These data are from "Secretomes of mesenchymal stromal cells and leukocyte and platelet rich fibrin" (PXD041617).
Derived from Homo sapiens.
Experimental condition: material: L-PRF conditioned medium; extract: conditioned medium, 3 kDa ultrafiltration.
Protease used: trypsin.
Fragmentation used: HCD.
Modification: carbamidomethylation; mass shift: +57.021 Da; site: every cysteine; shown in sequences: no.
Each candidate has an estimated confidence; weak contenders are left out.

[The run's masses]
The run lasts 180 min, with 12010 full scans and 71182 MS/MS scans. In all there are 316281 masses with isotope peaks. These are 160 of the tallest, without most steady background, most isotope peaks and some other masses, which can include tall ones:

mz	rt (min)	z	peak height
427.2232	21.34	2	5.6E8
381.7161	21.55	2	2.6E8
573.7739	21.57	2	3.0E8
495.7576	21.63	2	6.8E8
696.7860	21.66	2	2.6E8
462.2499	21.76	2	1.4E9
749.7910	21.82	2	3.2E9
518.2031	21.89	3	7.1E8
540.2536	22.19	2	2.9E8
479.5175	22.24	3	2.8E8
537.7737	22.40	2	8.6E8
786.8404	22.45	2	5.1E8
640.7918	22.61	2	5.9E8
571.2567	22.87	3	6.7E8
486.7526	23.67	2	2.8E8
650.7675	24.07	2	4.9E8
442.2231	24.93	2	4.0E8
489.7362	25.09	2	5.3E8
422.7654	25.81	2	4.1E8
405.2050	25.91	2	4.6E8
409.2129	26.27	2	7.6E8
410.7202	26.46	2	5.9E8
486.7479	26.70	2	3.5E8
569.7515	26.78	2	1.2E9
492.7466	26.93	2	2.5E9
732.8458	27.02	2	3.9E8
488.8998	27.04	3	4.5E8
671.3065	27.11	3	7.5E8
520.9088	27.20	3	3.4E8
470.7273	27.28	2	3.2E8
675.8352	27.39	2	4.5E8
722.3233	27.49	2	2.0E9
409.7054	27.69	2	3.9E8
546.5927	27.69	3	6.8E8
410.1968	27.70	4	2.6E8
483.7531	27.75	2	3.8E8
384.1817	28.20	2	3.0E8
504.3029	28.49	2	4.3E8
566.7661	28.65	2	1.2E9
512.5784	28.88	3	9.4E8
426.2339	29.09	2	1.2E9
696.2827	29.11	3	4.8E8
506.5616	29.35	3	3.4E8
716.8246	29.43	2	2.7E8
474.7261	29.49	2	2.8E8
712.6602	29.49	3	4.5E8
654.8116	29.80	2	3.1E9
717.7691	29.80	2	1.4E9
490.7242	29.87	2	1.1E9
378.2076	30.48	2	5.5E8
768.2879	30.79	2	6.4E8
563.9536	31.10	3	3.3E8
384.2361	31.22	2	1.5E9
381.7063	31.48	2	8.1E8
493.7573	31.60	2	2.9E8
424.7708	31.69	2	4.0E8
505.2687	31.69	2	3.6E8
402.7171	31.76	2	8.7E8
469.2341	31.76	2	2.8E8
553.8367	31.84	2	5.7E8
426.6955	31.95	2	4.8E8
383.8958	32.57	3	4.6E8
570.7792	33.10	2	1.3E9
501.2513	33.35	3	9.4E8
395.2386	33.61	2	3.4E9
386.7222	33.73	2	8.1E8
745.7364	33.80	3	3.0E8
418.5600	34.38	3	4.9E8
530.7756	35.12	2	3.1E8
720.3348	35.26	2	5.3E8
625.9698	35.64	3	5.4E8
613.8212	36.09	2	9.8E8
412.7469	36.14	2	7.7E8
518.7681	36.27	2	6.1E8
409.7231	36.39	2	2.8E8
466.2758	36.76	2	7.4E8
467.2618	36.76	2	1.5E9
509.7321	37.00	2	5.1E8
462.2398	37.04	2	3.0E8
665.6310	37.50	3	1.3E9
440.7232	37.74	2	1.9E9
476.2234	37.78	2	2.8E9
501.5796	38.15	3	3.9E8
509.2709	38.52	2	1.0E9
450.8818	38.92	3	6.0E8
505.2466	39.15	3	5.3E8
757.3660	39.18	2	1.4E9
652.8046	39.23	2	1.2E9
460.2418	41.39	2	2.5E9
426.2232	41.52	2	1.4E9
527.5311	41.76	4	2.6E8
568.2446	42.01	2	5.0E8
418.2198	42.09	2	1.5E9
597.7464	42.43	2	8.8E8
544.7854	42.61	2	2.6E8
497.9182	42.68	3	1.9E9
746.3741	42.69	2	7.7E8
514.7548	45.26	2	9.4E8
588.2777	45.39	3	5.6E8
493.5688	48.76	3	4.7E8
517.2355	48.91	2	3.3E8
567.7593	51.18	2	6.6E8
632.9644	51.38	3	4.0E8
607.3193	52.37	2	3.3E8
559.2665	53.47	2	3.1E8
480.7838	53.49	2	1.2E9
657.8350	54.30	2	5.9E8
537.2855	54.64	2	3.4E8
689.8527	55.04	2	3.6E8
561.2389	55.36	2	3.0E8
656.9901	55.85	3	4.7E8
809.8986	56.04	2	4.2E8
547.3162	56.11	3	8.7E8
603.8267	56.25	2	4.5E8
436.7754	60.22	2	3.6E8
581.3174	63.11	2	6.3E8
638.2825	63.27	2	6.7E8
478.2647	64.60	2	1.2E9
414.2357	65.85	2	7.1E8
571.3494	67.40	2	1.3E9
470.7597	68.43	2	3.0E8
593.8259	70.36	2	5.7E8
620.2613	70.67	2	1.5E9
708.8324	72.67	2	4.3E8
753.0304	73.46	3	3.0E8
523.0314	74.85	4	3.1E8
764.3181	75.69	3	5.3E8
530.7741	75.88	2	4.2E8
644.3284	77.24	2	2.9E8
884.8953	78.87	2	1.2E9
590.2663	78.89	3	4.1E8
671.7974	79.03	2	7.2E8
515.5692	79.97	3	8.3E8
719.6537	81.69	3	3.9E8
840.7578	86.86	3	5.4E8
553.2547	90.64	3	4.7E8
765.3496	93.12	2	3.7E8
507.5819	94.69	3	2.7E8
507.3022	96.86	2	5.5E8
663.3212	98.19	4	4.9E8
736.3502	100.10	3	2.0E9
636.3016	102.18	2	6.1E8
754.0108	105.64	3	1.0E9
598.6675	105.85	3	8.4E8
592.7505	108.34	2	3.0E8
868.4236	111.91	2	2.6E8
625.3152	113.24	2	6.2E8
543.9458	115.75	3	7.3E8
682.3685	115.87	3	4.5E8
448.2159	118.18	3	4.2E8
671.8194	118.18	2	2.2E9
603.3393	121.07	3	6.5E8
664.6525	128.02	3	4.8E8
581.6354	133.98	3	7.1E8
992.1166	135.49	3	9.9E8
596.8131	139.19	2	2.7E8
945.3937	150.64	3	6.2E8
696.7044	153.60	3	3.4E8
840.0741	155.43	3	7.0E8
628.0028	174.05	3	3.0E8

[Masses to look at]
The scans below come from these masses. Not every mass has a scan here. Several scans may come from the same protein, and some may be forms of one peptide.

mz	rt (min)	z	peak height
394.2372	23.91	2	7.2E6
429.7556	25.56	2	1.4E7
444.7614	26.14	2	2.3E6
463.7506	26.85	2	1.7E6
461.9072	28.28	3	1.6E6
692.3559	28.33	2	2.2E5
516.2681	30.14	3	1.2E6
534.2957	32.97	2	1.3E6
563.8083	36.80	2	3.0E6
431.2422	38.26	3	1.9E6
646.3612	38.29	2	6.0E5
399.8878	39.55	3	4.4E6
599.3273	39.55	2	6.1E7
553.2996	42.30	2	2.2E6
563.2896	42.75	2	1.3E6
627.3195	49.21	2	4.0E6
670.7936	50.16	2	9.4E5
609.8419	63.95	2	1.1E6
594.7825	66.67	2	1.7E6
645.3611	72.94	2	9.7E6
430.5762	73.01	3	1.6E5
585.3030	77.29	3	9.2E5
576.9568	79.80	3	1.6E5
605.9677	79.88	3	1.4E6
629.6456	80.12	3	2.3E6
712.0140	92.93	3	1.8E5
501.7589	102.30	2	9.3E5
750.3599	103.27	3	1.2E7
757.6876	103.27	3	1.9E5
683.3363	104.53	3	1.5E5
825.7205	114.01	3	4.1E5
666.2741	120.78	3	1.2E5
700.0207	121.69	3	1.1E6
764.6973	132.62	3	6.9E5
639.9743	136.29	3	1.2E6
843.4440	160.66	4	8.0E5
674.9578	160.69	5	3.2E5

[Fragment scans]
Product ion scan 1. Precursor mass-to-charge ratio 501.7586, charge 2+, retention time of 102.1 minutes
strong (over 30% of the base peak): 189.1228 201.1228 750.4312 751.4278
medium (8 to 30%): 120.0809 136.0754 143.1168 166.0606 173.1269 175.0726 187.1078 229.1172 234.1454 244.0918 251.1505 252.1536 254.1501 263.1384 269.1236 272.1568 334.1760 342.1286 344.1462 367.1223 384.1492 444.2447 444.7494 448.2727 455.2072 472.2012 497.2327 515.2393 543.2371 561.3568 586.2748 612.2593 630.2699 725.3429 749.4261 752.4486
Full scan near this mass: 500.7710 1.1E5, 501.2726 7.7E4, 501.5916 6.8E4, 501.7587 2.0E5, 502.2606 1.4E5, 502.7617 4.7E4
Matched peaks: 201.1228 (a2), 189.1228 (y2), 229.1172 (b2), 612.2593 (b6-H2O), 725.3429 (b7-H2O), 543.2371 (b5), 630.2699 (b6), 472.2012 (b4), 344.1462 (b3), 272.1568 (internal ASL), 254.1501 (internal ASL-H2O)
Peptide matches: {"DLDQASLAAV": 0.99}

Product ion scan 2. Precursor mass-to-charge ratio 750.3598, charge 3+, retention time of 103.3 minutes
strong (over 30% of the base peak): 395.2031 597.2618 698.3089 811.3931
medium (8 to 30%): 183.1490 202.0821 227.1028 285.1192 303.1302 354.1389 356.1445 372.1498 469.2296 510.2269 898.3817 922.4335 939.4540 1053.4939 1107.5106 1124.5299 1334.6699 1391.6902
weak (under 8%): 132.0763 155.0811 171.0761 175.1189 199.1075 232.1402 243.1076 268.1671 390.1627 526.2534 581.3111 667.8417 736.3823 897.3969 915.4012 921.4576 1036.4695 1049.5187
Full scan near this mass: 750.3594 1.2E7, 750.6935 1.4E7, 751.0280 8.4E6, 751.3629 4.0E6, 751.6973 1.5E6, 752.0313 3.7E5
Matched peaks: 698.3089 (y6), 811.3931 (y7), 395.2031 (y3), 597.2618 (y5), 1053.4939 (y9), 202.0821 (b2), 356.1445 (internal PEE), 372.1498 (b4-H2O), 1124.5299 (y10), 939.4540 (y8), 285.1192 (b3-H2O), 227.1028 (internal PE), 510.2269 (y4), 303.1302 (b3), 1391.6902 (y13), 922.4335 (y8-NH3), 898.3817 (b9-NH3), 1334.6699 (y12), 469.2296 (internal PEEL), 1036.4695 (y9-NH3), 243.1076 (internal NQ), 897.3969 (b9-H2O), 915.4012 (b9), 175.1189 (y1), 155.0811 (internal GP), 232.1402 (y2), 667.8417 (y12++), 526.2534 (internal PEELG), 268.1671 (internal LGP), 199.1075 (internal PE-CO), 390.1627 (b4)
Peptide matches: {"SNTSPEELGPLANQLTSDYGR": 0.99}

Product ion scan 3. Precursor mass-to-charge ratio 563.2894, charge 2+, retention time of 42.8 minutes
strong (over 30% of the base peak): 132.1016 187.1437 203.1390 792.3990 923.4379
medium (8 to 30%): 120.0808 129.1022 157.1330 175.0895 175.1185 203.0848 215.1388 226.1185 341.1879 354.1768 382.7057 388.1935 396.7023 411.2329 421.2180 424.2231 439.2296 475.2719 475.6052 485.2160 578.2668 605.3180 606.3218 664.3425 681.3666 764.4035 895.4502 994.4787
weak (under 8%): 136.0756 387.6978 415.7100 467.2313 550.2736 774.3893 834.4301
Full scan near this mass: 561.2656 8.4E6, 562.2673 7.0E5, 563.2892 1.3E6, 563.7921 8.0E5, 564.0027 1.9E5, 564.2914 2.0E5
Matched peaks: 792.3990 (b7), 132.1016 (y1), 187.1437 (a2), 923.4379 (b8), 203.1390 (y2), 439.2296 (b4), 396.7023 (b7++), 664.3425 (b6), 354.1768 (internal PQQ), 994.4787 (b9), 764.4035 (a7), 215.1388 (b2), 226.1185 (internal PQ), 895.4502 (a8), 388.1935 (b7-NH3++), 485.2160 (internal PQQM), 421.2180 (b4-H2O), 175.0895 (internal MA-CO), 411.2329 (a4), 203.0848 (internal MA), 774.3893 (b7-H2O), 387.6978 (b7-H2O++)
Peptide matches: {"TLSHPQQMAL": 0.99}

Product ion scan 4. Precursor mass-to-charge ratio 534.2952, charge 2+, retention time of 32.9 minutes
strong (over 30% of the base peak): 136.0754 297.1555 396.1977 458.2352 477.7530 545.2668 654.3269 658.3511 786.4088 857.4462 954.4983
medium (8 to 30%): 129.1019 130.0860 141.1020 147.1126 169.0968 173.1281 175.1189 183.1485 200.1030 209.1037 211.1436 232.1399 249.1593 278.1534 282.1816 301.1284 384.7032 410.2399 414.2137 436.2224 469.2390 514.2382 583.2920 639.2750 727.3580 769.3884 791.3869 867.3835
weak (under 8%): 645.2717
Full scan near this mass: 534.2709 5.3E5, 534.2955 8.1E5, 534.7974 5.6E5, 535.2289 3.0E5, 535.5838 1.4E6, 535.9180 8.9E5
Matched peaks: 857.4462 (y8), 545.2668 (y5), 658.3511 (y6), 477.7530 (y9++), 786.4088 (y7), 297.1555 (internal PAQ), 954.4983 (y9), 458.2352 (y4), 169.0968 (internal PA), 141.1020 (internal PA-CO), 232.1399 (y2), 410.2399 (b4), 183.1485 (a2), 211.1436 (b2), 384.7032 (y7-H2O++), 469.2390 (y9-NH3++), 769.3884 (y7-NH3), 175.1189 (y1), 200.1030 (internal AQ), 282.1816 (b3)
Peptide matches: {"IPAQISPEGR": 0.99}

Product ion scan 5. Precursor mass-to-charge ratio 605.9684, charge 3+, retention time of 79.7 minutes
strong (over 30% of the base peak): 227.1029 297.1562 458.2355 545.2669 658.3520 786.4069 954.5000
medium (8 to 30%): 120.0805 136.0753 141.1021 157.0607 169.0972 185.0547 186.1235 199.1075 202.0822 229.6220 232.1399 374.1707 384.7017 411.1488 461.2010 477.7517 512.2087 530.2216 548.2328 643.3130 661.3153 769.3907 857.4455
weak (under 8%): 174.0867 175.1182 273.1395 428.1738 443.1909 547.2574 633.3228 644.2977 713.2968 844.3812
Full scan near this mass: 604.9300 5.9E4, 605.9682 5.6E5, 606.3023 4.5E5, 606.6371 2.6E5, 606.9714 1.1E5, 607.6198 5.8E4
Against scan 4, this peptide measures about 748.31 Da heavier. The peaks in common include scan 4's y2, y4, y5, y6, y7, y8, y9 and y9++.
Matched peaks: 545.2669 (y5), 658.3520 (y6), 954.5000 (y9), 458.2355 (y4), 297.1562 (internal PAQ), 786.4069 (y7), 227.1029 (internal PE), 857.4455 (y8), 202.0822 (b2), 169.0972 (internal PA), 232.1399 (y2), 374.1707 (internal PEF), 141.1021 (internal PA-CO), 477.7517 (y9++), 769.3907 (y7-NH3), 229.6220 (y4++), 384.7017 (y7-H2O++), 548.2328 (internal PEFSS), 199.1075 (internal PE-CO), 411.1488 (b4-NH3), 661.3153 (internal PEFSSI), 185.0547 (b2-NH3), 120.0805 (immonium F), 461.2010 (internal PEFS), 175.1182 (y1), 428.1738 (b4), 844.3812 (b8-H2O), 273.1395 (y5++), 174.0867 (a2)
Peptide matches: {"SNPEFSSIPAQISPEGR": 0.99}

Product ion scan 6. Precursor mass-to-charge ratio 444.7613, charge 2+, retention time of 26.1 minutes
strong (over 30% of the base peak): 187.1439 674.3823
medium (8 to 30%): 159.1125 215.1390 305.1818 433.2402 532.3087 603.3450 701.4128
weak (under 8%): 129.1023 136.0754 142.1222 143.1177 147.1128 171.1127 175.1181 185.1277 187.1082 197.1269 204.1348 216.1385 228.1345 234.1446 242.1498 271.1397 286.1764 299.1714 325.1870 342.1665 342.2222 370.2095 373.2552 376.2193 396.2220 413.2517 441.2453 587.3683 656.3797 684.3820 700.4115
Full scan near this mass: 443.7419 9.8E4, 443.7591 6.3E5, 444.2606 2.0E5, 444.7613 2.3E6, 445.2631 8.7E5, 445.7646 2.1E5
Matched peaks: 187.1439 (a2), 674.3823 (y8), 215.1390 (b2), 603.3450 (y7), 433.2402 (y5), 532.3087 (y6), 305.1818 (y3), 234.1446 (y2), 286.1764 (b3), 143.1177 (internal AV-CO), 299.1714 (internal AAVG), 129.1023 (y1-H2O), 376.2193 (y4), 147.1128 (y1), 242.1498 (internal AAV), 228.1345 (internal AVG), 171.1127 (internal AV), 197.1269 (b2-H2O), 185.1277 (internal LA)
Peptide matches: {"TLAAVGAASK": 0.99}

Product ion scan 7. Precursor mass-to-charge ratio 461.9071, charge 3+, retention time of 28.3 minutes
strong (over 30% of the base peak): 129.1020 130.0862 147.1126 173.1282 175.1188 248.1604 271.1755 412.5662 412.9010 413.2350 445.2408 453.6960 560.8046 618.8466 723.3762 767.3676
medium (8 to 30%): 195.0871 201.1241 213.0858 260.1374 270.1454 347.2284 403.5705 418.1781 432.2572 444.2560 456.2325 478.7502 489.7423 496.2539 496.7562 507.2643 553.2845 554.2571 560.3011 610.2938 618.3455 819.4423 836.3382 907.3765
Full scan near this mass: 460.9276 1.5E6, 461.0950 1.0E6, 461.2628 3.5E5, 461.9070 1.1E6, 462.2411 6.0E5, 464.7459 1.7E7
Matched peaks: 129.1020 (y1-H2O), 248.1604 (y2), 147.1126 (y1), 453.6960 (b9-H2O++), 130.0862 (y1-NH3), 819.4423 (y8), 418.1781 (b8-H2O++), 507.2643 (y10++), 610.2938 (b12-H2O++), 347.2284 (y3), 478.7502 (y9++), 907.3765 (b9-NH3), 456.2325 (precursor-NH3+++), 836.3382 (b8-NH3)
Peptide matches: {"QELGHGCAALVTK": 0.99}

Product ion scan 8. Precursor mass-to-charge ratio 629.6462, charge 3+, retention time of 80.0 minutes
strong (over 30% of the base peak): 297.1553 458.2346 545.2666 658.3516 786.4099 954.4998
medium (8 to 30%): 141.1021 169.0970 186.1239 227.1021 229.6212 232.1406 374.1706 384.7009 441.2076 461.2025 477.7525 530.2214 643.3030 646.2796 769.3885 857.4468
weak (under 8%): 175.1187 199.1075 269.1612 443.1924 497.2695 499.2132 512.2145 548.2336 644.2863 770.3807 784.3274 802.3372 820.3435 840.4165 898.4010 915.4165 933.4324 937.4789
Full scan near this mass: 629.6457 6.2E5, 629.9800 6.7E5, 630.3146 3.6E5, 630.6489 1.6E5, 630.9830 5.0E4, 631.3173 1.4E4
Compared with scan 5, the neutral mass is about 71.03 Da heavier. Shared peaks include scan 5's y4, y4++, y5, y6, y7, y8, y9 and y9++. Moved by the same mass: that scan's b4 to 499.2132 (b5 here).
Matched peaks: 545.2666 (y5), 954.4998 (y9), 658.3516 (y6), 297.1553 (internal PAQ), 458.2346 (y4), 786.4099 (y7), 857.4468 (y8), 477.7525 (y9++), 232.1406 (y2), 227.1021 (internal PE), 169.0970 (internal PA), 141.1021 (internal PA-CO), 374.1706 (internal PEF), 229.6212 (y4++), 769.3885 (y7-NH3), 461.2025 (internal PEFS), 441.2076 (y4-NH3), 384.7009 (y7-H2O++), 646.2796 (b6), 199.1075 (internal PE-CO), 820.3435 (b8), 802.3372 (b8-H2O), 497.2695 (internal PAQIS), 499.2132 (b5), 915.4165 (b9-H2O), 548.2336 (internal PEFSS), 175.1187 (y1), 933.4324 (b9), 937.4789 (y9-NH3), 840.4165 (y8-NH3)
Peptide matches: {"ASNPEFSSIPAQISPEGR": 0.99}

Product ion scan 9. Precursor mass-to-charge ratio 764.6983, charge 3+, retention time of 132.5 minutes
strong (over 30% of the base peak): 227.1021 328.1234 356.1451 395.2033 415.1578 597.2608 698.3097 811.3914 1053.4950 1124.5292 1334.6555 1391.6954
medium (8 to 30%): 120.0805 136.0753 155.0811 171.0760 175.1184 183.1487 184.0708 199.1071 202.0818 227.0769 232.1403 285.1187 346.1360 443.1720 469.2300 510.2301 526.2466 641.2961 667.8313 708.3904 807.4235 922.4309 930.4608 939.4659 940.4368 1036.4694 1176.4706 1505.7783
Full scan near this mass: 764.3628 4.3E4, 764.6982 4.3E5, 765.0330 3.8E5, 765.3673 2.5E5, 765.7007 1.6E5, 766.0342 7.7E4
Compared with scan 2, the neutral mass is about 43.02 Da heavier. Recurring here: scan 2's y5, y6, y7, y9, y10, y12, y12++ and y13. Moved by the same mass: scan 2's b3 to 346.1360.
Matched peaks: 698.3097 (y6), 811.3914 (y7), 1053.4950 (y9), 356.1451 (internal PEE), 328.1234 (b3-H2O), 395.2033 (y3), 1391.6954 (y13), 415.1578 (b4-H2O), 1124.5292 (y10), 1334.6555 (y12), 597.2608 (y5), 227.1021 (internal PE), 136.0753 (immonium Y), 346.1360 (b3), 469.2300 (internal PEEL), 227.0769 (b2-H2O), 922.4309 (y8-NH3), 510.2301 (y4), 199.1071 (internal PE-CO), 232.1403 (y2), 526.2466 (internal PEELG), 667.8313 (y12++), 1036.4694 (y9-NH3), 175.1184 (y1), 155.0811 (internal GP), 930.4608 (y17++)
Peptide matches: {"[Carbamyl]-SNTSPEELGPLANQLTSDYGR": 0.85, "something else": 0.15}

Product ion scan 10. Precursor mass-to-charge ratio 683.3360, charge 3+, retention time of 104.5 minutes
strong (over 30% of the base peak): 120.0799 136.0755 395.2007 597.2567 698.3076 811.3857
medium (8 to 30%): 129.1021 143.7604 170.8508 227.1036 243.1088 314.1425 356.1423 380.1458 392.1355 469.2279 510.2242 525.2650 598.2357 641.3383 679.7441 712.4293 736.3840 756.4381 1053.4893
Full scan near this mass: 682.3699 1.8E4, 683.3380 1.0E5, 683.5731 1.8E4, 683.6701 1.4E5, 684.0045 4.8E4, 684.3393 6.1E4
Relative to scan 2, the neutral mass is about 201.07 Da lighter. Recurring here: scan 2's y3, y4, y5, y6 and y9.
Matched peaks: 698.3076 (y6), 811.3857 (b8), 395.2007 (y3), 597.2567 (y5), 136.0755 (immonium Y), 356.1423 (internal PEE), 1053.4893 (y9), 469.2279 (internal PEEL), 314.1425 (internal ANQ), 243.1088 (internal NQ), 510.2242 (y4)
Peptide matches: {"TSPEELGPLANQLTSDYGR": 0.90}

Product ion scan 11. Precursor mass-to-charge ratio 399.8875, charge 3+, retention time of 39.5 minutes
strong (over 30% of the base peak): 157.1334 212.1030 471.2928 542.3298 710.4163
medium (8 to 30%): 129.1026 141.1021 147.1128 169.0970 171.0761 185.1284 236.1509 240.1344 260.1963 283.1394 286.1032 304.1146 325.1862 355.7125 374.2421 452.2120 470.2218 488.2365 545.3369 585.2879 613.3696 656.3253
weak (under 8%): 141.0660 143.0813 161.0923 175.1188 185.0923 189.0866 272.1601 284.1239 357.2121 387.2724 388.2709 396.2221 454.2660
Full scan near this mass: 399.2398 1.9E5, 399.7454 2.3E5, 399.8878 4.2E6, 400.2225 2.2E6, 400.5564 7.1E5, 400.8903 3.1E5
Matched peaks: 471.2928 (y4), 157.1334 (a2), 542.3298 (y5), 710.4163 (y7), 212.1030 (internal PN), 185.1284 (b2), 355.7125 (y7++), 488.2365 (b5), 613.3696 (y6), 171.0761 (internal ST-H2O), 286.1032 (internal STD-H2O), 260.1963 (y2), 325.1862 (internal PNL), 304.1146 (internal STD), 470.2218 (b5-H2O), 374.2421 (y3), 169.0970 (internal PA), 129.1026 (y1-H2O), 141.1021 (internal PA-CO), 147.1128 (y1), 236.1509 (y4++), 283.1394 (internal APN), 240.1344 (internal PAA), 585.2879 (b6), 656.3253 (b7), 396.2221 (internal APNL), 189.0866 (internal ST), 272.1601 (b3), 284.1239 (internal DPA), 454.2660 (y4-NH3), 143.0813 (internal AA), 161.0923 (internal ST-CO), 357.2121 (y3-NH3)
Peptide matches: {"ALSTDPAAPNLK": 0.99}

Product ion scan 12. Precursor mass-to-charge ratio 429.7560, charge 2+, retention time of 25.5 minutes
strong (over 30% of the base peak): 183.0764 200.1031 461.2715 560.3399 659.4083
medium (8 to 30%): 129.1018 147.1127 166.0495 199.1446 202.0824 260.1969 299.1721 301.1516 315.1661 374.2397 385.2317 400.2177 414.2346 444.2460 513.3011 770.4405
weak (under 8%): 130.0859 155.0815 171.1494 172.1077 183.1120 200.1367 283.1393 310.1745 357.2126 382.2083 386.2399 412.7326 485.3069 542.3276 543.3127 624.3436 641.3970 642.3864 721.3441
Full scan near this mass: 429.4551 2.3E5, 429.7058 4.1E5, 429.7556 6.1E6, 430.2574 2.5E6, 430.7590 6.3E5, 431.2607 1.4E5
Matched peaks: 659.4083 (y6), 200.1031 (b2), 560.3399 (y5), 461.2715 (y4), 183.0764 (b2-NH3), 770.4405 (y7-NH3), 385.2317 (y7-H2O++), 202.0824 (internal SN), 260.1969 (y2), 374.2397 (y3), 301.1516 (internal VSN), 147.1127 (y1), 444.2460 (y4-NH3), 129.1018 (y1-H2O), 414.2346 (internal QVVS), 299.1721 (b3), 400.2177 (internal VVSN), 199.1446 (internal VV), 315.1661 (internal SNL), 172.1077 (a2), 357.2126 (y3-NH3), 171.1494 (internal VV-CO), 130.0859 (y1-NH3), 283.1393 (internal VSN-H2O), 642.3864 (y6-NH3), 542.3276 (y5-H2O), 543.3127 (y5-NH3), 641.3970 (y6-H2O)
Peptide matches: {"AQVVSNLK": 0.99}

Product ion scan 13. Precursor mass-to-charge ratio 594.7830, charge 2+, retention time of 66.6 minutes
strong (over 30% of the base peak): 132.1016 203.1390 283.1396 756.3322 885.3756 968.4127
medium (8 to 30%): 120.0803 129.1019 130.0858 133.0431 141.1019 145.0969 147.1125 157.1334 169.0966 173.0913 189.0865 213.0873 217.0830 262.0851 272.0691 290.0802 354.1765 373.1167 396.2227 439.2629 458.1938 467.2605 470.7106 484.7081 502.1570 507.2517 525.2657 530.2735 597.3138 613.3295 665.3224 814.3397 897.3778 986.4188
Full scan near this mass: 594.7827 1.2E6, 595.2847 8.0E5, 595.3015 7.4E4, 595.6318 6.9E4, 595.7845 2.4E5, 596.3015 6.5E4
Matched peaks: 132.1016 (y1), 968.4127 (b9-H2O), 203.1390 (y2), 283.1396 (internal PGQ), 885.3756 (b8), 756.3322 (b7), 525.2657 (internal PGQLE), 354.1765 (b4), 467.2605 (b5), 396.2227 (internal PGQL), 986.4188 (b9), 173.0913 (internal TA), 133.0431 (immonium C(cam)), 290.0802 (internal EC), 141.1019 (a2), 145.0969 (internal TA-CO), 439.2629 (a5), 262.0851 (internal EC-CO), 169.0966 (b2), 272.0691 (internal EC-H2O)
Peptide matches: {"APGQLECETAI": 0.99}

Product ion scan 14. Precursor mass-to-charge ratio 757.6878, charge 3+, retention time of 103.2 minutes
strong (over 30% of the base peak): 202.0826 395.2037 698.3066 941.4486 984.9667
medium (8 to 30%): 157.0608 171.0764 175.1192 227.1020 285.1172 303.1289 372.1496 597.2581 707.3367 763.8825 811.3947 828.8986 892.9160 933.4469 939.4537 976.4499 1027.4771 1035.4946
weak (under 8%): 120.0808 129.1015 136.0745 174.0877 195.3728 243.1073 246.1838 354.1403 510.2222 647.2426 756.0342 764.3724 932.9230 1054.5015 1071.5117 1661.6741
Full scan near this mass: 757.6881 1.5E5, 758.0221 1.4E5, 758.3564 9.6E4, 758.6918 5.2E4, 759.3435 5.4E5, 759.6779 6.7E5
Matched peaks: nothing assigned
Peptide matches: none found

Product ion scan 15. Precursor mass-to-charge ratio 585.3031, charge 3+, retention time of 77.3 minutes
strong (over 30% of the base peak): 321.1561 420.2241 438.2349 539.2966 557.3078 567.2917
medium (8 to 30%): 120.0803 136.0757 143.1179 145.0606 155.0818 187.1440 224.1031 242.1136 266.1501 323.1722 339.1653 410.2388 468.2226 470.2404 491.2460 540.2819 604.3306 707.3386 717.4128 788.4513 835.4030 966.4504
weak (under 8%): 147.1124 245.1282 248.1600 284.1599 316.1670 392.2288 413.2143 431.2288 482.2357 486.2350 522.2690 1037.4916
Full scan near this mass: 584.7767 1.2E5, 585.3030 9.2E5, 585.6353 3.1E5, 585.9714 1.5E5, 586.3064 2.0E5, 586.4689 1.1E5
Matched peaks: 835.4030 (b7), 604.3306 (y5), 717.4128 (y6), 788.4513 (y7), 491.2460 (y4), 145.0606 (b1), 966.4504 (b8), 316.1670 (internal MAL), 248.1600 (y2), 1037.4916 (b9), 482.2357 (b4), 147.1124 (y1)
Peptide matches: {"[Carbamyl]-TLSHPQQMALLDQTK": 0.85, "something else": 0.15}

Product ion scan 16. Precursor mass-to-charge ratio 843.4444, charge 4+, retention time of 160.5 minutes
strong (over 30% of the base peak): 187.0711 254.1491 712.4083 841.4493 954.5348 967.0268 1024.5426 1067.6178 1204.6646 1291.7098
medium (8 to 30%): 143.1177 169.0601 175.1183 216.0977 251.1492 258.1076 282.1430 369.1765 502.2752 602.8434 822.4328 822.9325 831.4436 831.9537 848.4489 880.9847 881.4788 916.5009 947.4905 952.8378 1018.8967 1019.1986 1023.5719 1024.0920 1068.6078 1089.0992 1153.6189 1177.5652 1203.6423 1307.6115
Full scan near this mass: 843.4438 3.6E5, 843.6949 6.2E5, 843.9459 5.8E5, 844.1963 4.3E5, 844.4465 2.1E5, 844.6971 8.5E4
Matched peaks: 712.4083 (y7), 954.5348 (y9), 841.4493 (y8), 187.0711 (b2), 1024.5426 (y28+++), 1067.6178 (y10), 967.0268 (y18++), 1291.7098 (y12), 169.0601 (b2-H2O), 369.1765 (b4-H2O), 881.4788 (y16++ 13C), 502.2752 (y5), 916.5009 (y17++), 1089.0992 (y20++), 952.8378 (y26+++), 1023.5719 (y19++), 602.8434 (y11++), 282.1430 (b3-H2O), 822.9325 (y15-NH3++), 1203.6423 (y22++), 831.4436 (y15++), 848.4489 (y23+++), 258.1076 (internal QE), 880.9847 (y16++), 175.1183 (y1), 216.0977 (internal SQ), 251.1492 (internal LH), 1307.6115 (b12-H2O)
Peptide matches: {"EGISQEALHTQMLTAVQEISHLIEPLANAAR": 0.99}

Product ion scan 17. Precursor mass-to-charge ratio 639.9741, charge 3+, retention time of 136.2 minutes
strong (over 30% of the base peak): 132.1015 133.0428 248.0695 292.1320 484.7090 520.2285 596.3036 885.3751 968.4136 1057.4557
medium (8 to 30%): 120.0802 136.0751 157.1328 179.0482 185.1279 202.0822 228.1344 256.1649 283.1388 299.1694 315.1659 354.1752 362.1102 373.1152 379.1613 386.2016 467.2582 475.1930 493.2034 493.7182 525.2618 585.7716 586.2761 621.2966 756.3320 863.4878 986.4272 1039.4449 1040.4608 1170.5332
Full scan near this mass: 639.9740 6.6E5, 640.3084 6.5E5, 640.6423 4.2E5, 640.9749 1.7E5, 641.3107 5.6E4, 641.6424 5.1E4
Relative to scan 13, the neutral mass is about 729.35 Da heavier. The peaks in common include that scan's b4, b5, b7, b8, b9 and y1.
Matched peaks: 1057.4557 (b10), 133.0428 (immonium C(cam)), 968.4136 (b9-H2O), 292.1320 (y2), 132.1015 (y1), 596.3036 (b6), 885.3751 (b8), 248.0695 (internal SC), 986.4272 (b9), 756.3320 (b7), 1039.4449 (b10-H2O), 256.1649 (internal AIA), 185.1279 (internal AI), 525.2618 (internal PGQLE), 202.0822 (internal NS), 157.1328 (internal AI-CO), 283.1388 (internal PGQ), 228.1344 (internal LN), 467.2582 (b5), 354.1752 (b4), 315.1659 (internal LNS), 362.1102 (internal NSC), 379.1613 (y3), 475.1930 (y4-H2O), 493.2034 (y4), 299.1694 (internal GQL), 1170.5332 (b11), 386.2016 (internal ALNS)
Peptide matches: {"APGQLECETAIAALNSCL": 0.99}

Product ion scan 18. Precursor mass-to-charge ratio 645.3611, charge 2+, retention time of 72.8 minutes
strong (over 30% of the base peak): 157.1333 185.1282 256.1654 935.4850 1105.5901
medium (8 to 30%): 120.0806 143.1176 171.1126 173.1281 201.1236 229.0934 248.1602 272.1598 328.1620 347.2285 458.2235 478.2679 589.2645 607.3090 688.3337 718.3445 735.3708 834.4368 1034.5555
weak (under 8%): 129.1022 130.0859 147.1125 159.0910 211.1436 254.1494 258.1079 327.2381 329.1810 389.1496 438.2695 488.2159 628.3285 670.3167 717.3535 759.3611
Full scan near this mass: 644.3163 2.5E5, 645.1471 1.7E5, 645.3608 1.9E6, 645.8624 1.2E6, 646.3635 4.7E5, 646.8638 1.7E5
Matched peaks: 157.1333 (a2), 185.1282 (b2), 256.1654 (b3), 935.4850 (y8), 1105.5901 (y10), 735.3708 (y6), 834.4368 (y7), 143.1176 (internal AV-CO), 1034.5555 (y9), 478.2679 (y4), 248.1602 (y2), 607.3090 (y5), 173.1281 (internal VT-CO), 718.3445 (y6-NH3), 201.1236 (internal VT), 458.2235 (internal TVQE), 347.2285 (y3), 171.1126 (internal AV), 272.1598 (internal AVT), 147.1125 (y1), 389.1496 (internal QEM), 129.1022 (y1-H2O), 254.1494 (internal AVT-H2O), 488.2159 (internal VQEM), 258.1079 (internal QE), 438.2695 (b5-H2O), 717.3535 (y6-H2O), 130.0859 (y1-NH3), 329.1810 (internal TVQ)
Peptide matches: {"AIAVTVQEMVTK": 0.99}

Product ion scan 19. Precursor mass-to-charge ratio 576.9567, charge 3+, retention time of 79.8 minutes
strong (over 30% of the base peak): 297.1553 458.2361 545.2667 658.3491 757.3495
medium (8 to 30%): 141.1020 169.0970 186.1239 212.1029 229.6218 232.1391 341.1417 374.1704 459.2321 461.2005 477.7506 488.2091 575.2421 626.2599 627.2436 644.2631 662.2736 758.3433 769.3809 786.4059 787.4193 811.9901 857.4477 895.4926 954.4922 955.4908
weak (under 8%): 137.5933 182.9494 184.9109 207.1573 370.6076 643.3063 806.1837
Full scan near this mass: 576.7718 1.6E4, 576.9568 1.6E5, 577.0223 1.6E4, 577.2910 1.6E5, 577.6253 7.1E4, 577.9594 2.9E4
Compared with scan 5, this peptide measures about 87.04 Da lighter. Shared peaks include scan 5's y4, y4++, y5, y6, y7, y8, y9 and y9++. Moved by the same mass: scan 5's b4 to 341.1417 (b3 here).
Matched peaks: 545.2667 (y5), 658.3491 (y6), 458.2361 (y4), 297.1553 (internal PAQ), 757.3495 (b7-H2O), 786.4059 (y7), 232.1391 (y2), 857.4477 (y8), 169.0970 (internal PA), 488.2091 (b4), 769.3809 (y7-NH3), 229.6218 (y4++), 644.2631 (b6-H2O), 212.1029 (b2), 477.7506 (y9++), 141.1020 (internal PA-CO), 758.3433 (b7-NH3), 575.2421 (b5), 662.2736 (b6), 954.4922 (y9), 374.1704 (internal PEF), 461.2005 (internal PEFS), 341.1417 (b3)
Peptide matches: {"NPEFSSIPAQISPEGR": 0.99}

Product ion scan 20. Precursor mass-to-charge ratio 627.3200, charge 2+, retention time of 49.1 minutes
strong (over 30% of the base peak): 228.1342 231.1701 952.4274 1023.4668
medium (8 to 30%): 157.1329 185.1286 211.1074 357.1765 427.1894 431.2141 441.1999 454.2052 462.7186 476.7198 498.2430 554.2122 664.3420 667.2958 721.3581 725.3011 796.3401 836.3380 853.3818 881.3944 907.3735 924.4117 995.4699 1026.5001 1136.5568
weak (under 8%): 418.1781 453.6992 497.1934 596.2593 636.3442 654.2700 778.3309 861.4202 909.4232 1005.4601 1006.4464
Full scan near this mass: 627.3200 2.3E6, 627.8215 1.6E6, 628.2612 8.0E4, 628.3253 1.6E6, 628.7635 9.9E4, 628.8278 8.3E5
Matched peaks: 1023.4668 (b10), 952.4274 (b9), 228.1342 (b2), 231.1701 (y2), 881.3944 (b8), 995.4699 (a10), 476.7198 (b9++), 157.1329 (internal AL-CO), 664.3420 (b6), 211.1074 (b2-NH3), 357.1765 (b3), 441.1999 (b8++), 1136.5568 (b11), 721.3581 (b7), 1026.5001 (y10), 185.1286 (internal AL), 1005.4601 (b10-H2O), 636.3442 (a6), 1006.4464 (b10-NH3)
Peptide matches: {"VQELGHGCAALV": 0.99}

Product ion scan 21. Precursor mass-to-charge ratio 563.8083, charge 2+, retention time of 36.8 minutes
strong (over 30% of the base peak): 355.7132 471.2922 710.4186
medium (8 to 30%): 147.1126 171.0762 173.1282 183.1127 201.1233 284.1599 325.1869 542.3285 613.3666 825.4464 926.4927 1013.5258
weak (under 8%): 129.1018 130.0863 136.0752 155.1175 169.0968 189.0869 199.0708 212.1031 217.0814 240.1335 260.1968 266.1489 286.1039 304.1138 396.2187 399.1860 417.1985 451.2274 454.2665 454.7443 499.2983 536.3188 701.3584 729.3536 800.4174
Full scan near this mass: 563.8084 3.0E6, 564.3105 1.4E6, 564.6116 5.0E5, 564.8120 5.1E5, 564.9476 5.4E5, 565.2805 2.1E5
Relative to scan 11, the neutral mass is about 71.04 Da lighter. The peaks in common include scan 11's y1, y2, y4, y5, y6, y7 and y7++. Shifted by that mass: scan 11's b3 to 201.1233 (b2 here), b5 to 417.1985 (b4 here).
Matched peaks: 710.4186 (y7), 471.2922 (y4), 355.7132 (y7++), 201.1233 (b2), 173.1282 (a2), 542.3285 (y5), 613.3666 (y6), 1013.5258 (y10), 926.4927 (y9), 825.4464 (y8), 171.0762 (internal ST-H2O), 284.1599 (b3-H2O), 183.1127 (b2-H2O), 147.1126 (y1), 325.1869 (internal PNL), 286.1039 (internal STD-H2O), 217.0814 (internal TD), 240.1335 (internal PAA), 212.1031 (internal PN), 129.1018 (y1-H2O), 304.1138 (internal STD), 169.0968 (internal PA), 189.0869 (internal ST), 417.1985 (b4), 454.2665 (y4-NH3), 260.1968 (y2), 199.0708 (internal TD-H2O), 454.7443 (y9-H2O++), 130.0863 (y1-NH3), 399.1860 (b4-H2O), 451.2274 (internal PAAPN)
Peptide matches: {"LSTDPAAPNLK": 0.99}

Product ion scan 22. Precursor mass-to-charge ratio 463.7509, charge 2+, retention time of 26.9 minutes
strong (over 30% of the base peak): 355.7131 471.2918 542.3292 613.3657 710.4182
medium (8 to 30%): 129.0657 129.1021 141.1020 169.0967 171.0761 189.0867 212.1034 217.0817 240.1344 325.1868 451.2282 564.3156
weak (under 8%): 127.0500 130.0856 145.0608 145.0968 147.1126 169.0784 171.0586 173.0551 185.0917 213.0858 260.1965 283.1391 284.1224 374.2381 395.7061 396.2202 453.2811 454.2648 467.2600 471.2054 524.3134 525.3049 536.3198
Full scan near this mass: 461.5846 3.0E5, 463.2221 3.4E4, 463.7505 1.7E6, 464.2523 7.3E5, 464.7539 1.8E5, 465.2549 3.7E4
Relative to scan 21, this peptide measures about 200.11 Da lighter. Recurring here: that scan's y1, y2, y4, y5, y6, y7 and y7++. Moved by the same mass: that scan's b4 to 217.0817 (b2 here).
Matched peaks: 355.7131 (y7++), 471.2918 (y4), 613.3657 (y6), 710.4182 (y7), 542.3292 (y5), 169.0967 (internal PA), 189.0867 (a2), 217.0817 (b2), 141.1020 (internal PA-CO), 325.1868 (internal PNL), 212.1034 (internal PN), 240.1344 (internal PAA), 451.2282 (internal PAAPN), 564.3156 (internal PAAPNL), 129.1021 (y1-H2O), 147.1126 (y1), 260.1965 (y2), 454.2648 (y4-NH3), 130.0856 (y1-NH3), 374.2381 (y3), 185.0917 (internal DP-CO), 284.1224 (internal DPA), 525.3049 (y5-NH3), 283.1391 (internal APN), 453.2811 (y4-H2O), 213.0858 (internal DP)
Peptide matches: {"TDPAAPNLK": 0.99}

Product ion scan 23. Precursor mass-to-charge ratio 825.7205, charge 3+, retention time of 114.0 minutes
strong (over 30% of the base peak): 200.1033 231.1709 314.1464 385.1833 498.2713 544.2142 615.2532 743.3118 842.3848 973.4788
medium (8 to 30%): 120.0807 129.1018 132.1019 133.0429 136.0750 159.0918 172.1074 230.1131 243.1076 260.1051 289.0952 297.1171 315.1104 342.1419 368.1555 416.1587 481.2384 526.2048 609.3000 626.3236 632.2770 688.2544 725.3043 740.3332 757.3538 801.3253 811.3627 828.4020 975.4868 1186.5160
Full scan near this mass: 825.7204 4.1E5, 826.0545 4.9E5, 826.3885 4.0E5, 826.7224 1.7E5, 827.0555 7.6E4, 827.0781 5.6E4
Matched peaks: 385.1833 (b4), 973.4788 (y9), 314.1464 (b3), 498.2713 (b5), 615.2532 (internal PGCTQA), 231.1709 (y2), 200.1033 (internal QA), 828.4020 (b8), 368.1555 (b4-NH3), 626.3236 (b6), 740.3332 (b7-NH3), 132.1019 (y1), 133.0429 (immonium C(cam)), 315.1104 (internal PGC), 289.0952 (internal CQ), 416.1587 (internal PGCT), 297.1171 (b3-NH3), 609.3000 (b6-NH3), 243.1076 (internal NQ), 230.1131 (internal TQ), 260.1051 (internal QM), 481.2384 (b5-NH3), 172.1074 (internal QA-CO)
Peptide matches: {"ANQAIQMACQSLGEPGCTQAQVL": 0.90}

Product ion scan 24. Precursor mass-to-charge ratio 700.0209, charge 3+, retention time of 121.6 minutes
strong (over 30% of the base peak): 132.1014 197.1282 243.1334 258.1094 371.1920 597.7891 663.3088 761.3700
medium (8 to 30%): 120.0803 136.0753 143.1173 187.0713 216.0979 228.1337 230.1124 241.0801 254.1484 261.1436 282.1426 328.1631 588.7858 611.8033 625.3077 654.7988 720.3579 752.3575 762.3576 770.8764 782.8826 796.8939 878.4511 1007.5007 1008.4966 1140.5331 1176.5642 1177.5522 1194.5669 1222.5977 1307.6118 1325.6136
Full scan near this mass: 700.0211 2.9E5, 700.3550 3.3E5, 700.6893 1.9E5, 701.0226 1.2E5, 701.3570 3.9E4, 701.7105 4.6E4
Matched peaks: 243.1334 (y2-H2O), 132.1014 (y1), 761.3700 (b14-H2O++), 597.7891 (b11++), 663.3088 (b12++), 258.1094 (internal QE), 371.1920 (y3-H2O), 1176.5642 (b11-H2O), 228.1337 (internal VQ), 187.0713 (b2), 1194.5669 (b11), 1177.5522 (b11-NH3), 588.7858 (b11-H2O++), 654.7988 (b12-NH3++), 796.8939 (b15-H2O++), 230.1124 (internal TQ), 1307.6118 (b12-H2O), 282.1426 (b3-H2O), 1325.6136 (b12), 261.1436 (y2), 216.0979 (internal SQ)
Peptide matches: {"EGISQEALHTQMLTAVQEI": 0.90}

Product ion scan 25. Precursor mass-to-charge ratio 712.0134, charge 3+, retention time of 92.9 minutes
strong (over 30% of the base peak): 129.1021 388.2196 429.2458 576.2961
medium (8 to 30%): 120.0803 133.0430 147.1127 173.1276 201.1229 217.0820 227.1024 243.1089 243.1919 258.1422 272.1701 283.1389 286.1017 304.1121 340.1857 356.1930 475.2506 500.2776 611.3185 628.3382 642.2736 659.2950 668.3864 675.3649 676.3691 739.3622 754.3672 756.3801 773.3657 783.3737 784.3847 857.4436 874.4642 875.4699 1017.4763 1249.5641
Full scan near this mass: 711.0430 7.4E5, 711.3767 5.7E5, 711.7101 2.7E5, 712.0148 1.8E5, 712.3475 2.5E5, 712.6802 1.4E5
Matched peaks: 429.2458 (y4), 129.1021 (y1-H2O), 500.2776 (y5), 133.0430 (immonium C(cam)), 1017.4763 (y9), 628.3382 (y6), 857.4436 (y8), 173.1276 (internal SI-CO), 659.2950 (b6), 283.1389 (internal PGQ), 356.1930 (internal INQ), 611.3185 (y6-NH3), 217.0820 (b2), 1249.5641 (y11), 243.1089 (internal NQ), 739.3622 (y7-NH3), 147.1127 (y1), 304.1121 (b3), 754.3672 (b7-H2O), 286.1017 (b3-H2O), 201.1229 (internal SI), 642.2736 (b6-NH3), 258.1422 (y2-NH3)
Peptide matches: {"TDSINQLITMCTQQAPGQK": 0.99}

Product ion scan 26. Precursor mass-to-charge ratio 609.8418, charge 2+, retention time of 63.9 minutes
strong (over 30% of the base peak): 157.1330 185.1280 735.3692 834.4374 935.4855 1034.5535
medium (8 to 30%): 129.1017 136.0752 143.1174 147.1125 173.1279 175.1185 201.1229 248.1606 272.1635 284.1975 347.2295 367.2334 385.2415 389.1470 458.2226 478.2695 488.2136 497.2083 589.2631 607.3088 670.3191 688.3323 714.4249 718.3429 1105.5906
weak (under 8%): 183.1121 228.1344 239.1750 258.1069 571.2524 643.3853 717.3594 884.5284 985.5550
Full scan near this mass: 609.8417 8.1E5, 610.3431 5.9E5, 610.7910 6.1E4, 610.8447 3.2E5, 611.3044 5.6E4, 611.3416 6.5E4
Against scan 18, this peptide measures about 71.04 Da lighter. Shared peaks include scan 18's y3, y4, y5, y6, y7, y8, y9 and y10. Moved by the same mass: that scan's b3 to 185.1280 (b2 here).
Matched peaks: 185.1280 (b2), 935.4855 (y8), 157.1330 (a2), 834.4374 (y7), 735.3692 (y6), 1034.5535 (y9), 1105.5906 (y10), 173.1279 (internal VT-CO), 201.1229 (internal VT), 478.2695 (y4), 607.3088 (y5), 248.1606 (y2), 718.3429 (y6-NH3), 367.2334 (b4-H2O), 347.2295 (y3), 389.1470 (internal QEM), 458.2226 (internal TVQE), 284.1975 (b3), 147.1125 (y1), 488.2136 (internal VQEM), 129.1017 (y1-H2O), 385.2415 (b4), 258.1069 (internal QE), 183.1121 (internal VT-H2O), 717.3594 (y6-H2O), 228.1344 (internal VQ)
Peptide matches: {"IAVTVQEMVTK": 0.99}

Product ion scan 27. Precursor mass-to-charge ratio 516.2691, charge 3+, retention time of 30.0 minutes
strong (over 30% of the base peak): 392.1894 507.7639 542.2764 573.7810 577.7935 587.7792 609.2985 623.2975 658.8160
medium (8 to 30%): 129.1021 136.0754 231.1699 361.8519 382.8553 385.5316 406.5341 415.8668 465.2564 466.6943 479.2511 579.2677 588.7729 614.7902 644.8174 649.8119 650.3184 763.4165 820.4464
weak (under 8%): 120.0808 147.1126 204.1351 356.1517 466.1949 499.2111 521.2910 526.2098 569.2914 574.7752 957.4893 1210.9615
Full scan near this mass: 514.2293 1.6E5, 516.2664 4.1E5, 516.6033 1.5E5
Compared with scan 20, the neutral mass is about 293.16 Da heavier. The peaks in common include scan 20's y2. Moved by the same mass, divided by the ion's charge: scan 20's b2 to 521.2910 (b4 here), b6 to 957.4893 (b8 here), b8++ to 587.7792 (b10++ here), b9++ to 623.2975 (b11++ here).
Matched peaks: 623.2975 (b11++), 587.7792 (b10++), 658.8160 (b12++), 507.7639 (b9++), 577.7935 (y11++), 820.4464 (b7), 479.2511 (b8++), 231.1699 (y2), 650.3184 (b12-H2O++ 13C), 763.4165 (b6), 579.2677 (b10-NH3++), 614.7902 (b11-NH3++), 649.8119 (b12-H2O++), 521.2910 (b4), 957.4893 (b8)
Peptide matches: {"HRVQELGHGCAALV": 0.99}

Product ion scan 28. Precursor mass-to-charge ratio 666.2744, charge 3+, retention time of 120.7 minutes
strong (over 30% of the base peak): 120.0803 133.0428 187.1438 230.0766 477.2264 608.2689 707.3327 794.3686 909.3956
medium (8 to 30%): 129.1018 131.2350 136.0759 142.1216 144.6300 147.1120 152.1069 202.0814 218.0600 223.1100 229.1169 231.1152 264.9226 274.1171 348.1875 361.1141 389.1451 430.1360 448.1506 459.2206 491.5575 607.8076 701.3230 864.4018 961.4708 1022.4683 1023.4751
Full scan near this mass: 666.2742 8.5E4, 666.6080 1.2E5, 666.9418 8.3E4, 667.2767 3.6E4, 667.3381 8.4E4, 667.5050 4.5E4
Matched peaks: 608.2689 (y5), 120.0803 (immonium F), 909.3956 (y8), 230.0766 (b2), 477.2264 (y4), 794.3686 (y7), 133.0428 (immonium C(cam)), 707.3327 (y6), 136.0759 (immonium Y), 202.0814 (a2), 348.1875 (y3), 1023.4751 (y9 13C), 147.1120 (y1), 389.1451 (internal CLD), 430.1360 (b4-H2O), 1022.4683 (y9), 129.1018 (y1-H2O), 361.1141 (b3), 459.2206 (y4-H2O), 448.1506 (b4), 229.1169 (internal LD), 231.1152 (internal VM), 218.0600 (internal GC)
Peptide matches: {"NDMSYFGCLDSVMENSK": 0.99}

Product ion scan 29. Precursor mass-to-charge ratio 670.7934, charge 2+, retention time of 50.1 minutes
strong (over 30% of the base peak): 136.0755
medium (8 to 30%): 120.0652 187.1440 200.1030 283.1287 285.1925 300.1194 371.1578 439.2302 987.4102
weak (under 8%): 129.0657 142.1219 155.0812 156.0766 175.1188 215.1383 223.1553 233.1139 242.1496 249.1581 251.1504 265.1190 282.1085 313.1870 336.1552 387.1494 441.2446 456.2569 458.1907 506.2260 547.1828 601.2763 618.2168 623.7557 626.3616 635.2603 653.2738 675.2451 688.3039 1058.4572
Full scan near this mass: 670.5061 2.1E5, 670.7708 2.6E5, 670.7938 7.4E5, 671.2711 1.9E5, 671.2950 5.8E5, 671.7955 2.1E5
Matched peaks: 136.0755 (immonium Y), 200.1030 (b3), 120.0652 (y1), 283.1287 (y2), 285.1925 (a4), 300.1194 (internal PSD), 987.4102 (b10), 371.1578 (internal PSDA), 313.1870 (b4), 265.1190 (y2-H2O), 1058.4572 (b11), 688.3039 (b7), 441.2446 (b5), 242.1496 (internal LQ), 387.1494 (internal SPSD), 129.0657 (b2), 601.2763 (b6), 336.1552 (y3-H2O), 653.2738 (y6), 282.1085 (internal PSD-H2O), 635.2603 (y6-H2O)
Peptide matches: {"AGALQCSPSDAYT": 0.99}

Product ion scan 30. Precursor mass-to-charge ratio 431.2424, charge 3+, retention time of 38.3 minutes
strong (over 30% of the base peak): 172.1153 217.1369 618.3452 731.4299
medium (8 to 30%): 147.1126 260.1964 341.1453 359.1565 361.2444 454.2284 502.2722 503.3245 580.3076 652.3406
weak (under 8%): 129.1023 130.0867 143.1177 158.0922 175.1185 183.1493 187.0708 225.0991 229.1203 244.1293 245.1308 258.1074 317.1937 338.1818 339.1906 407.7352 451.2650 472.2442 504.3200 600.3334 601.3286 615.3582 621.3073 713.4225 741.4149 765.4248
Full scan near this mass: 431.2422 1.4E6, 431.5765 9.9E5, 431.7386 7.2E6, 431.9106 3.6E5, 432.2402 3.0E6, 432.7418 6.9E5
Matched peaks: 502.2722 (y5), 580.3076 (b5), 338.1818 (b3), 225.0991 (b2), 451.2650 (b4), 175.1185 (y1), 615.3582 (y6), 158.0922 (y1-NH3), 317.1937 (y3)
Peptide matches: {"SHLIEPLANAAR": 0.90}

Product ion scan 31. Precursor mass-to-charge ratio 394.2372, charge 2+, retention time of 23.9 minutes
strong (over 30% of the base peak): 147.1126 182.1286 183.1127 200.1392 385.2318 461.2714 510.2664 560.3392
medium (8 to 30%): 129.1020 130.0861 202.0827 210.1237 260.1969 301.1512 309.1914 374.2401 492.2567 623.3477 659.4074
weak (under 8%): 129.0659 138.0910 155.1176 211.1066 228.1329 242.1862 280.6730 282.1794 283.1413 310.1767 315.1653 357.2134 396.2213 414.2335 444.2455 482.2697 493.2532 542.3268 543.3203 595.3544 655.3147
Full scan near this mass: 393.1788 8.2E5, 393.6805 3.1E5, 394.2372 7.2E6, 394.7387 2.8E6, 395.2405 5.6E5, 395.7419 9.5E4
Relative to scan 12, this peptide measures about 71.04 Da lighter. The peaks in common include that scan's y1, y2, y3, y4, y5 and y6. Shifted by that mass: scan 12's b3 to 228.1329 (b2 here).
Matched peaks: 461.2714 (y4), 560.3392 (y5), 385.2318 (precursor-H2O++), 510.2664 (b5-H2O), 147.1126 (y1), 200.1392 (a2), 129.1020 (y1-H2O), 260.1969 (y2), 210.1237 (b2-H2O), 202.0827 (internal SN), 130.0861 (y1-NH3), 301.1512 (internal VSN), 374.2401 (y3), 309.1914 (b3-H2O), 623.3477 (b6-H2O), 659.4074 (y6), 396.2213 (b4-H2O), 211.1066 (b2-NH3), 228.1329 (b2), 414.2335 (b4), 444.2455 (y4-NH3), 283.1413 (internal VSN-H2O), 315.1653 (internal SNL), 280.6730 (y5++), 357.2134 (y3-NH3), 542.3268 (y5-H2O), 310.1767 (b3-NH3), 242.1862 (y2-H2O)
Peptide matches: {"QVVSNLK": 0.99}

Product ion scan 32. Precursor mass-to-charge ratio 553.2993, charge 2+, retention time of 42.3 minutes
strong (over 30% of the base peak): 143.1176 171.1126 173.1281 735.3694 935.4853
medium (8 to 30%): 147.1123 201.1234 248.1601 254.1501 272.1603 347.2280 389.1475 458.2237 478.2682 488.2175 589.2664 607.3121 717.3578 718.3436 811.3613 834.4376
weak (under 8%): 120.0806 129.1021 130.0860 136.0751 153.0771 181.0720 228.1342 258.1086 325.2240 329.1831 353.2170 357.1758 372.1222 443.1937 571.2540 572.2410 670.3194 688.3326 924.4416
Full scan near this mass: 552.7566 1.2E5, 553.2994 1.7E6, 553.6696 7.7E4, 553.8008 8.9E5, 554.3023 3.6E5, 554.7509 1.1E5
Against scan 26, this peptide measures about 113.09 Da lighter. Recurring here: that scan's y1, y2, y3, y4, y5, y6, y7 and y8. Shifted by that mass: scan 26's b3 to 171.1126 (b2 here), b4 to 272.1603 (b3 here).
Matched peaks: 143.1176 (a2), 735.3694 (y6), 173.1281 (internal VT-CO), 935.4853 (y8), 171.1126 (b2), 834.4376 (y7), 718.3436 (y6-NH3), 607.3121 (y5), 254.1501 (b3-H2O), 248.1601 (y2), 201.1234 (internal VT), 272.1603 (b3), 478.2682 (y4), 389.1475 (internal QEM), 458.2237 (internal TVQE), 347.2280 (y3), 147.1123 (y1), 488.2175 (internal VQEM), 717.3578 (y6-H2O), 258.1086 (internal QE), 129.1021 (y1-H2O), 228.1342 (internal VQ), 357.1758 (internal VQE), 130.0860 (y1-NH3), 329.1831 (internal TVQ), 353.2170 (b4-H2O)
Peptide matches: {"AVTVQEMVTK": 0.99}

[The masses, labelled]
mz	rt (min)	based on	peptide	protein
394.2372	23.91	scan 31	QVVSNLK	TLN1
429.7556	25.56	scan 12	AQVVSNLK	TLN1
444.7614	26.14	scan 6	TLAAVGAASK	TLN1
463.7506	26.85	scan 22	TDPAAPNLK	TLN1
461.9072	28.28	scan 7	QELGHGCAALVTK	TLN1
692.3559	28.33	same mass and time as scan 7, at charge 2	QELGHGCAALVTK	TLN1
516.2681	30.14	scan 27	HRVQELGHGCAALV	TLN1
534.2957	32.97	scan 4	IPAQISPEGR	TLN1
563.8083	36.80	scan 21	LSTDPAAPNLK	TLN1
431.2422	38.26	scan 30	SHLIEPLANAAR	TLN1
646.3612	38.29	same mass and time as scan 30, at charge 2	SHLIEPLANAAR	TLN1
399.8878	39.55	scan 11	ALSTDPAAPNLK	TLN1
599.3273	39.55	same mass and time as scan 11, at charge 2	ALSTDPAAPNLK	TLN1
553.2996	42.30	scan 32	AVTVQEMVTK	TLN1
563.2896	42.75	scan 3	TLSHPQQMAL	TLN1
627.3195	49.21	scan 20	VQELGHGCAALV	TLN1
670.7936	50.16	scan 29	AGALQCSPSDAYT	TLN1
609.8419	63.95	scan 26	IAVTVQEMVTK	TLN1
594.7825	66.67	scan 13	APGQLECETAI	TLN1
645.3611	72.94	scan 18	AIAVTVQEMVTK	TLN1
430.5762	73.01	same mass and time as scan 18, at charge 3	AIAVTVQEMVTK	TLN1
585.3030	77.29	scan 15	[Carbamyl]-TLSHPQQMALLDQTK	TLN1
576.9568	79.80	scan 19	NPEFSSIPAQISPEGR	TLN1
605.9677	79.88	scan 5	SNPEFSSIPAQISPEGR	TLN1
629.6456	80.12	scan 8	ASNPEFSSIPAQISPEGR	TLN1
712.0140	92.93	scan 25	TDSINQLITMCTQQAPGQK	TLN1
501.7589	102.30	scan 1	DLDQASLAAV	TLN1
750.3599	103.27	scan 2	SNTSPEELGPLANQLTSDYGR	TLN1
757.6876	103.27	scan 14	unlabelled	-
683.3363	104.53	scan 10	TSPEELGPLANQLTSDYGR	TLN1
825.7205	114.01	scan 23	ANQAIQMACQSLGEPGCTQAQVL	TLN1
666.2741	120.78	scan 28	NDMSYFGCLDSVMENSK	TLN1
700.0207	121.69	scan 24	EGISQEALHTQMLTAVQEI	TLN1
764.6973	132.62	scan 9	[Carbamyl]-SNTSPEELGPLANQLTSDYGR	TLN1
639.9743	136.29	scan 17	APGQLECETAIAALNSCL	TLN1
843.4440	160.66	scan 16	EGISQEALHTQMLTAVQEISHLIEPLANAAR	TLN1
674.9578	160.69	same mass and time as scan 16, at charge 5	EGISQEALHTQMLTAVQEISHLIEPLANAAR	TLN1

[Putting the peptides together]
- Scans 1, 2, 3, 4, 5, 6, 7, 8, 9, 10, 11, 12, 13, 15, 16, 17, 18, 19, 20, 21, 22, 23, 24, 25, 26, 27, 28, 29, 30, 31 and 32: 30 peptides of Talin-1 (TLN1, Q9Y490). These scans cover residues 1299-1306, 1321-1332, 1343-1361, 1385-1401, 1470-1492, 1576-1593, 1655-1672, 1674-1683, 1691-1721, 1742-1766, 1863-1895 and 1918-1946 of its 2541 residues.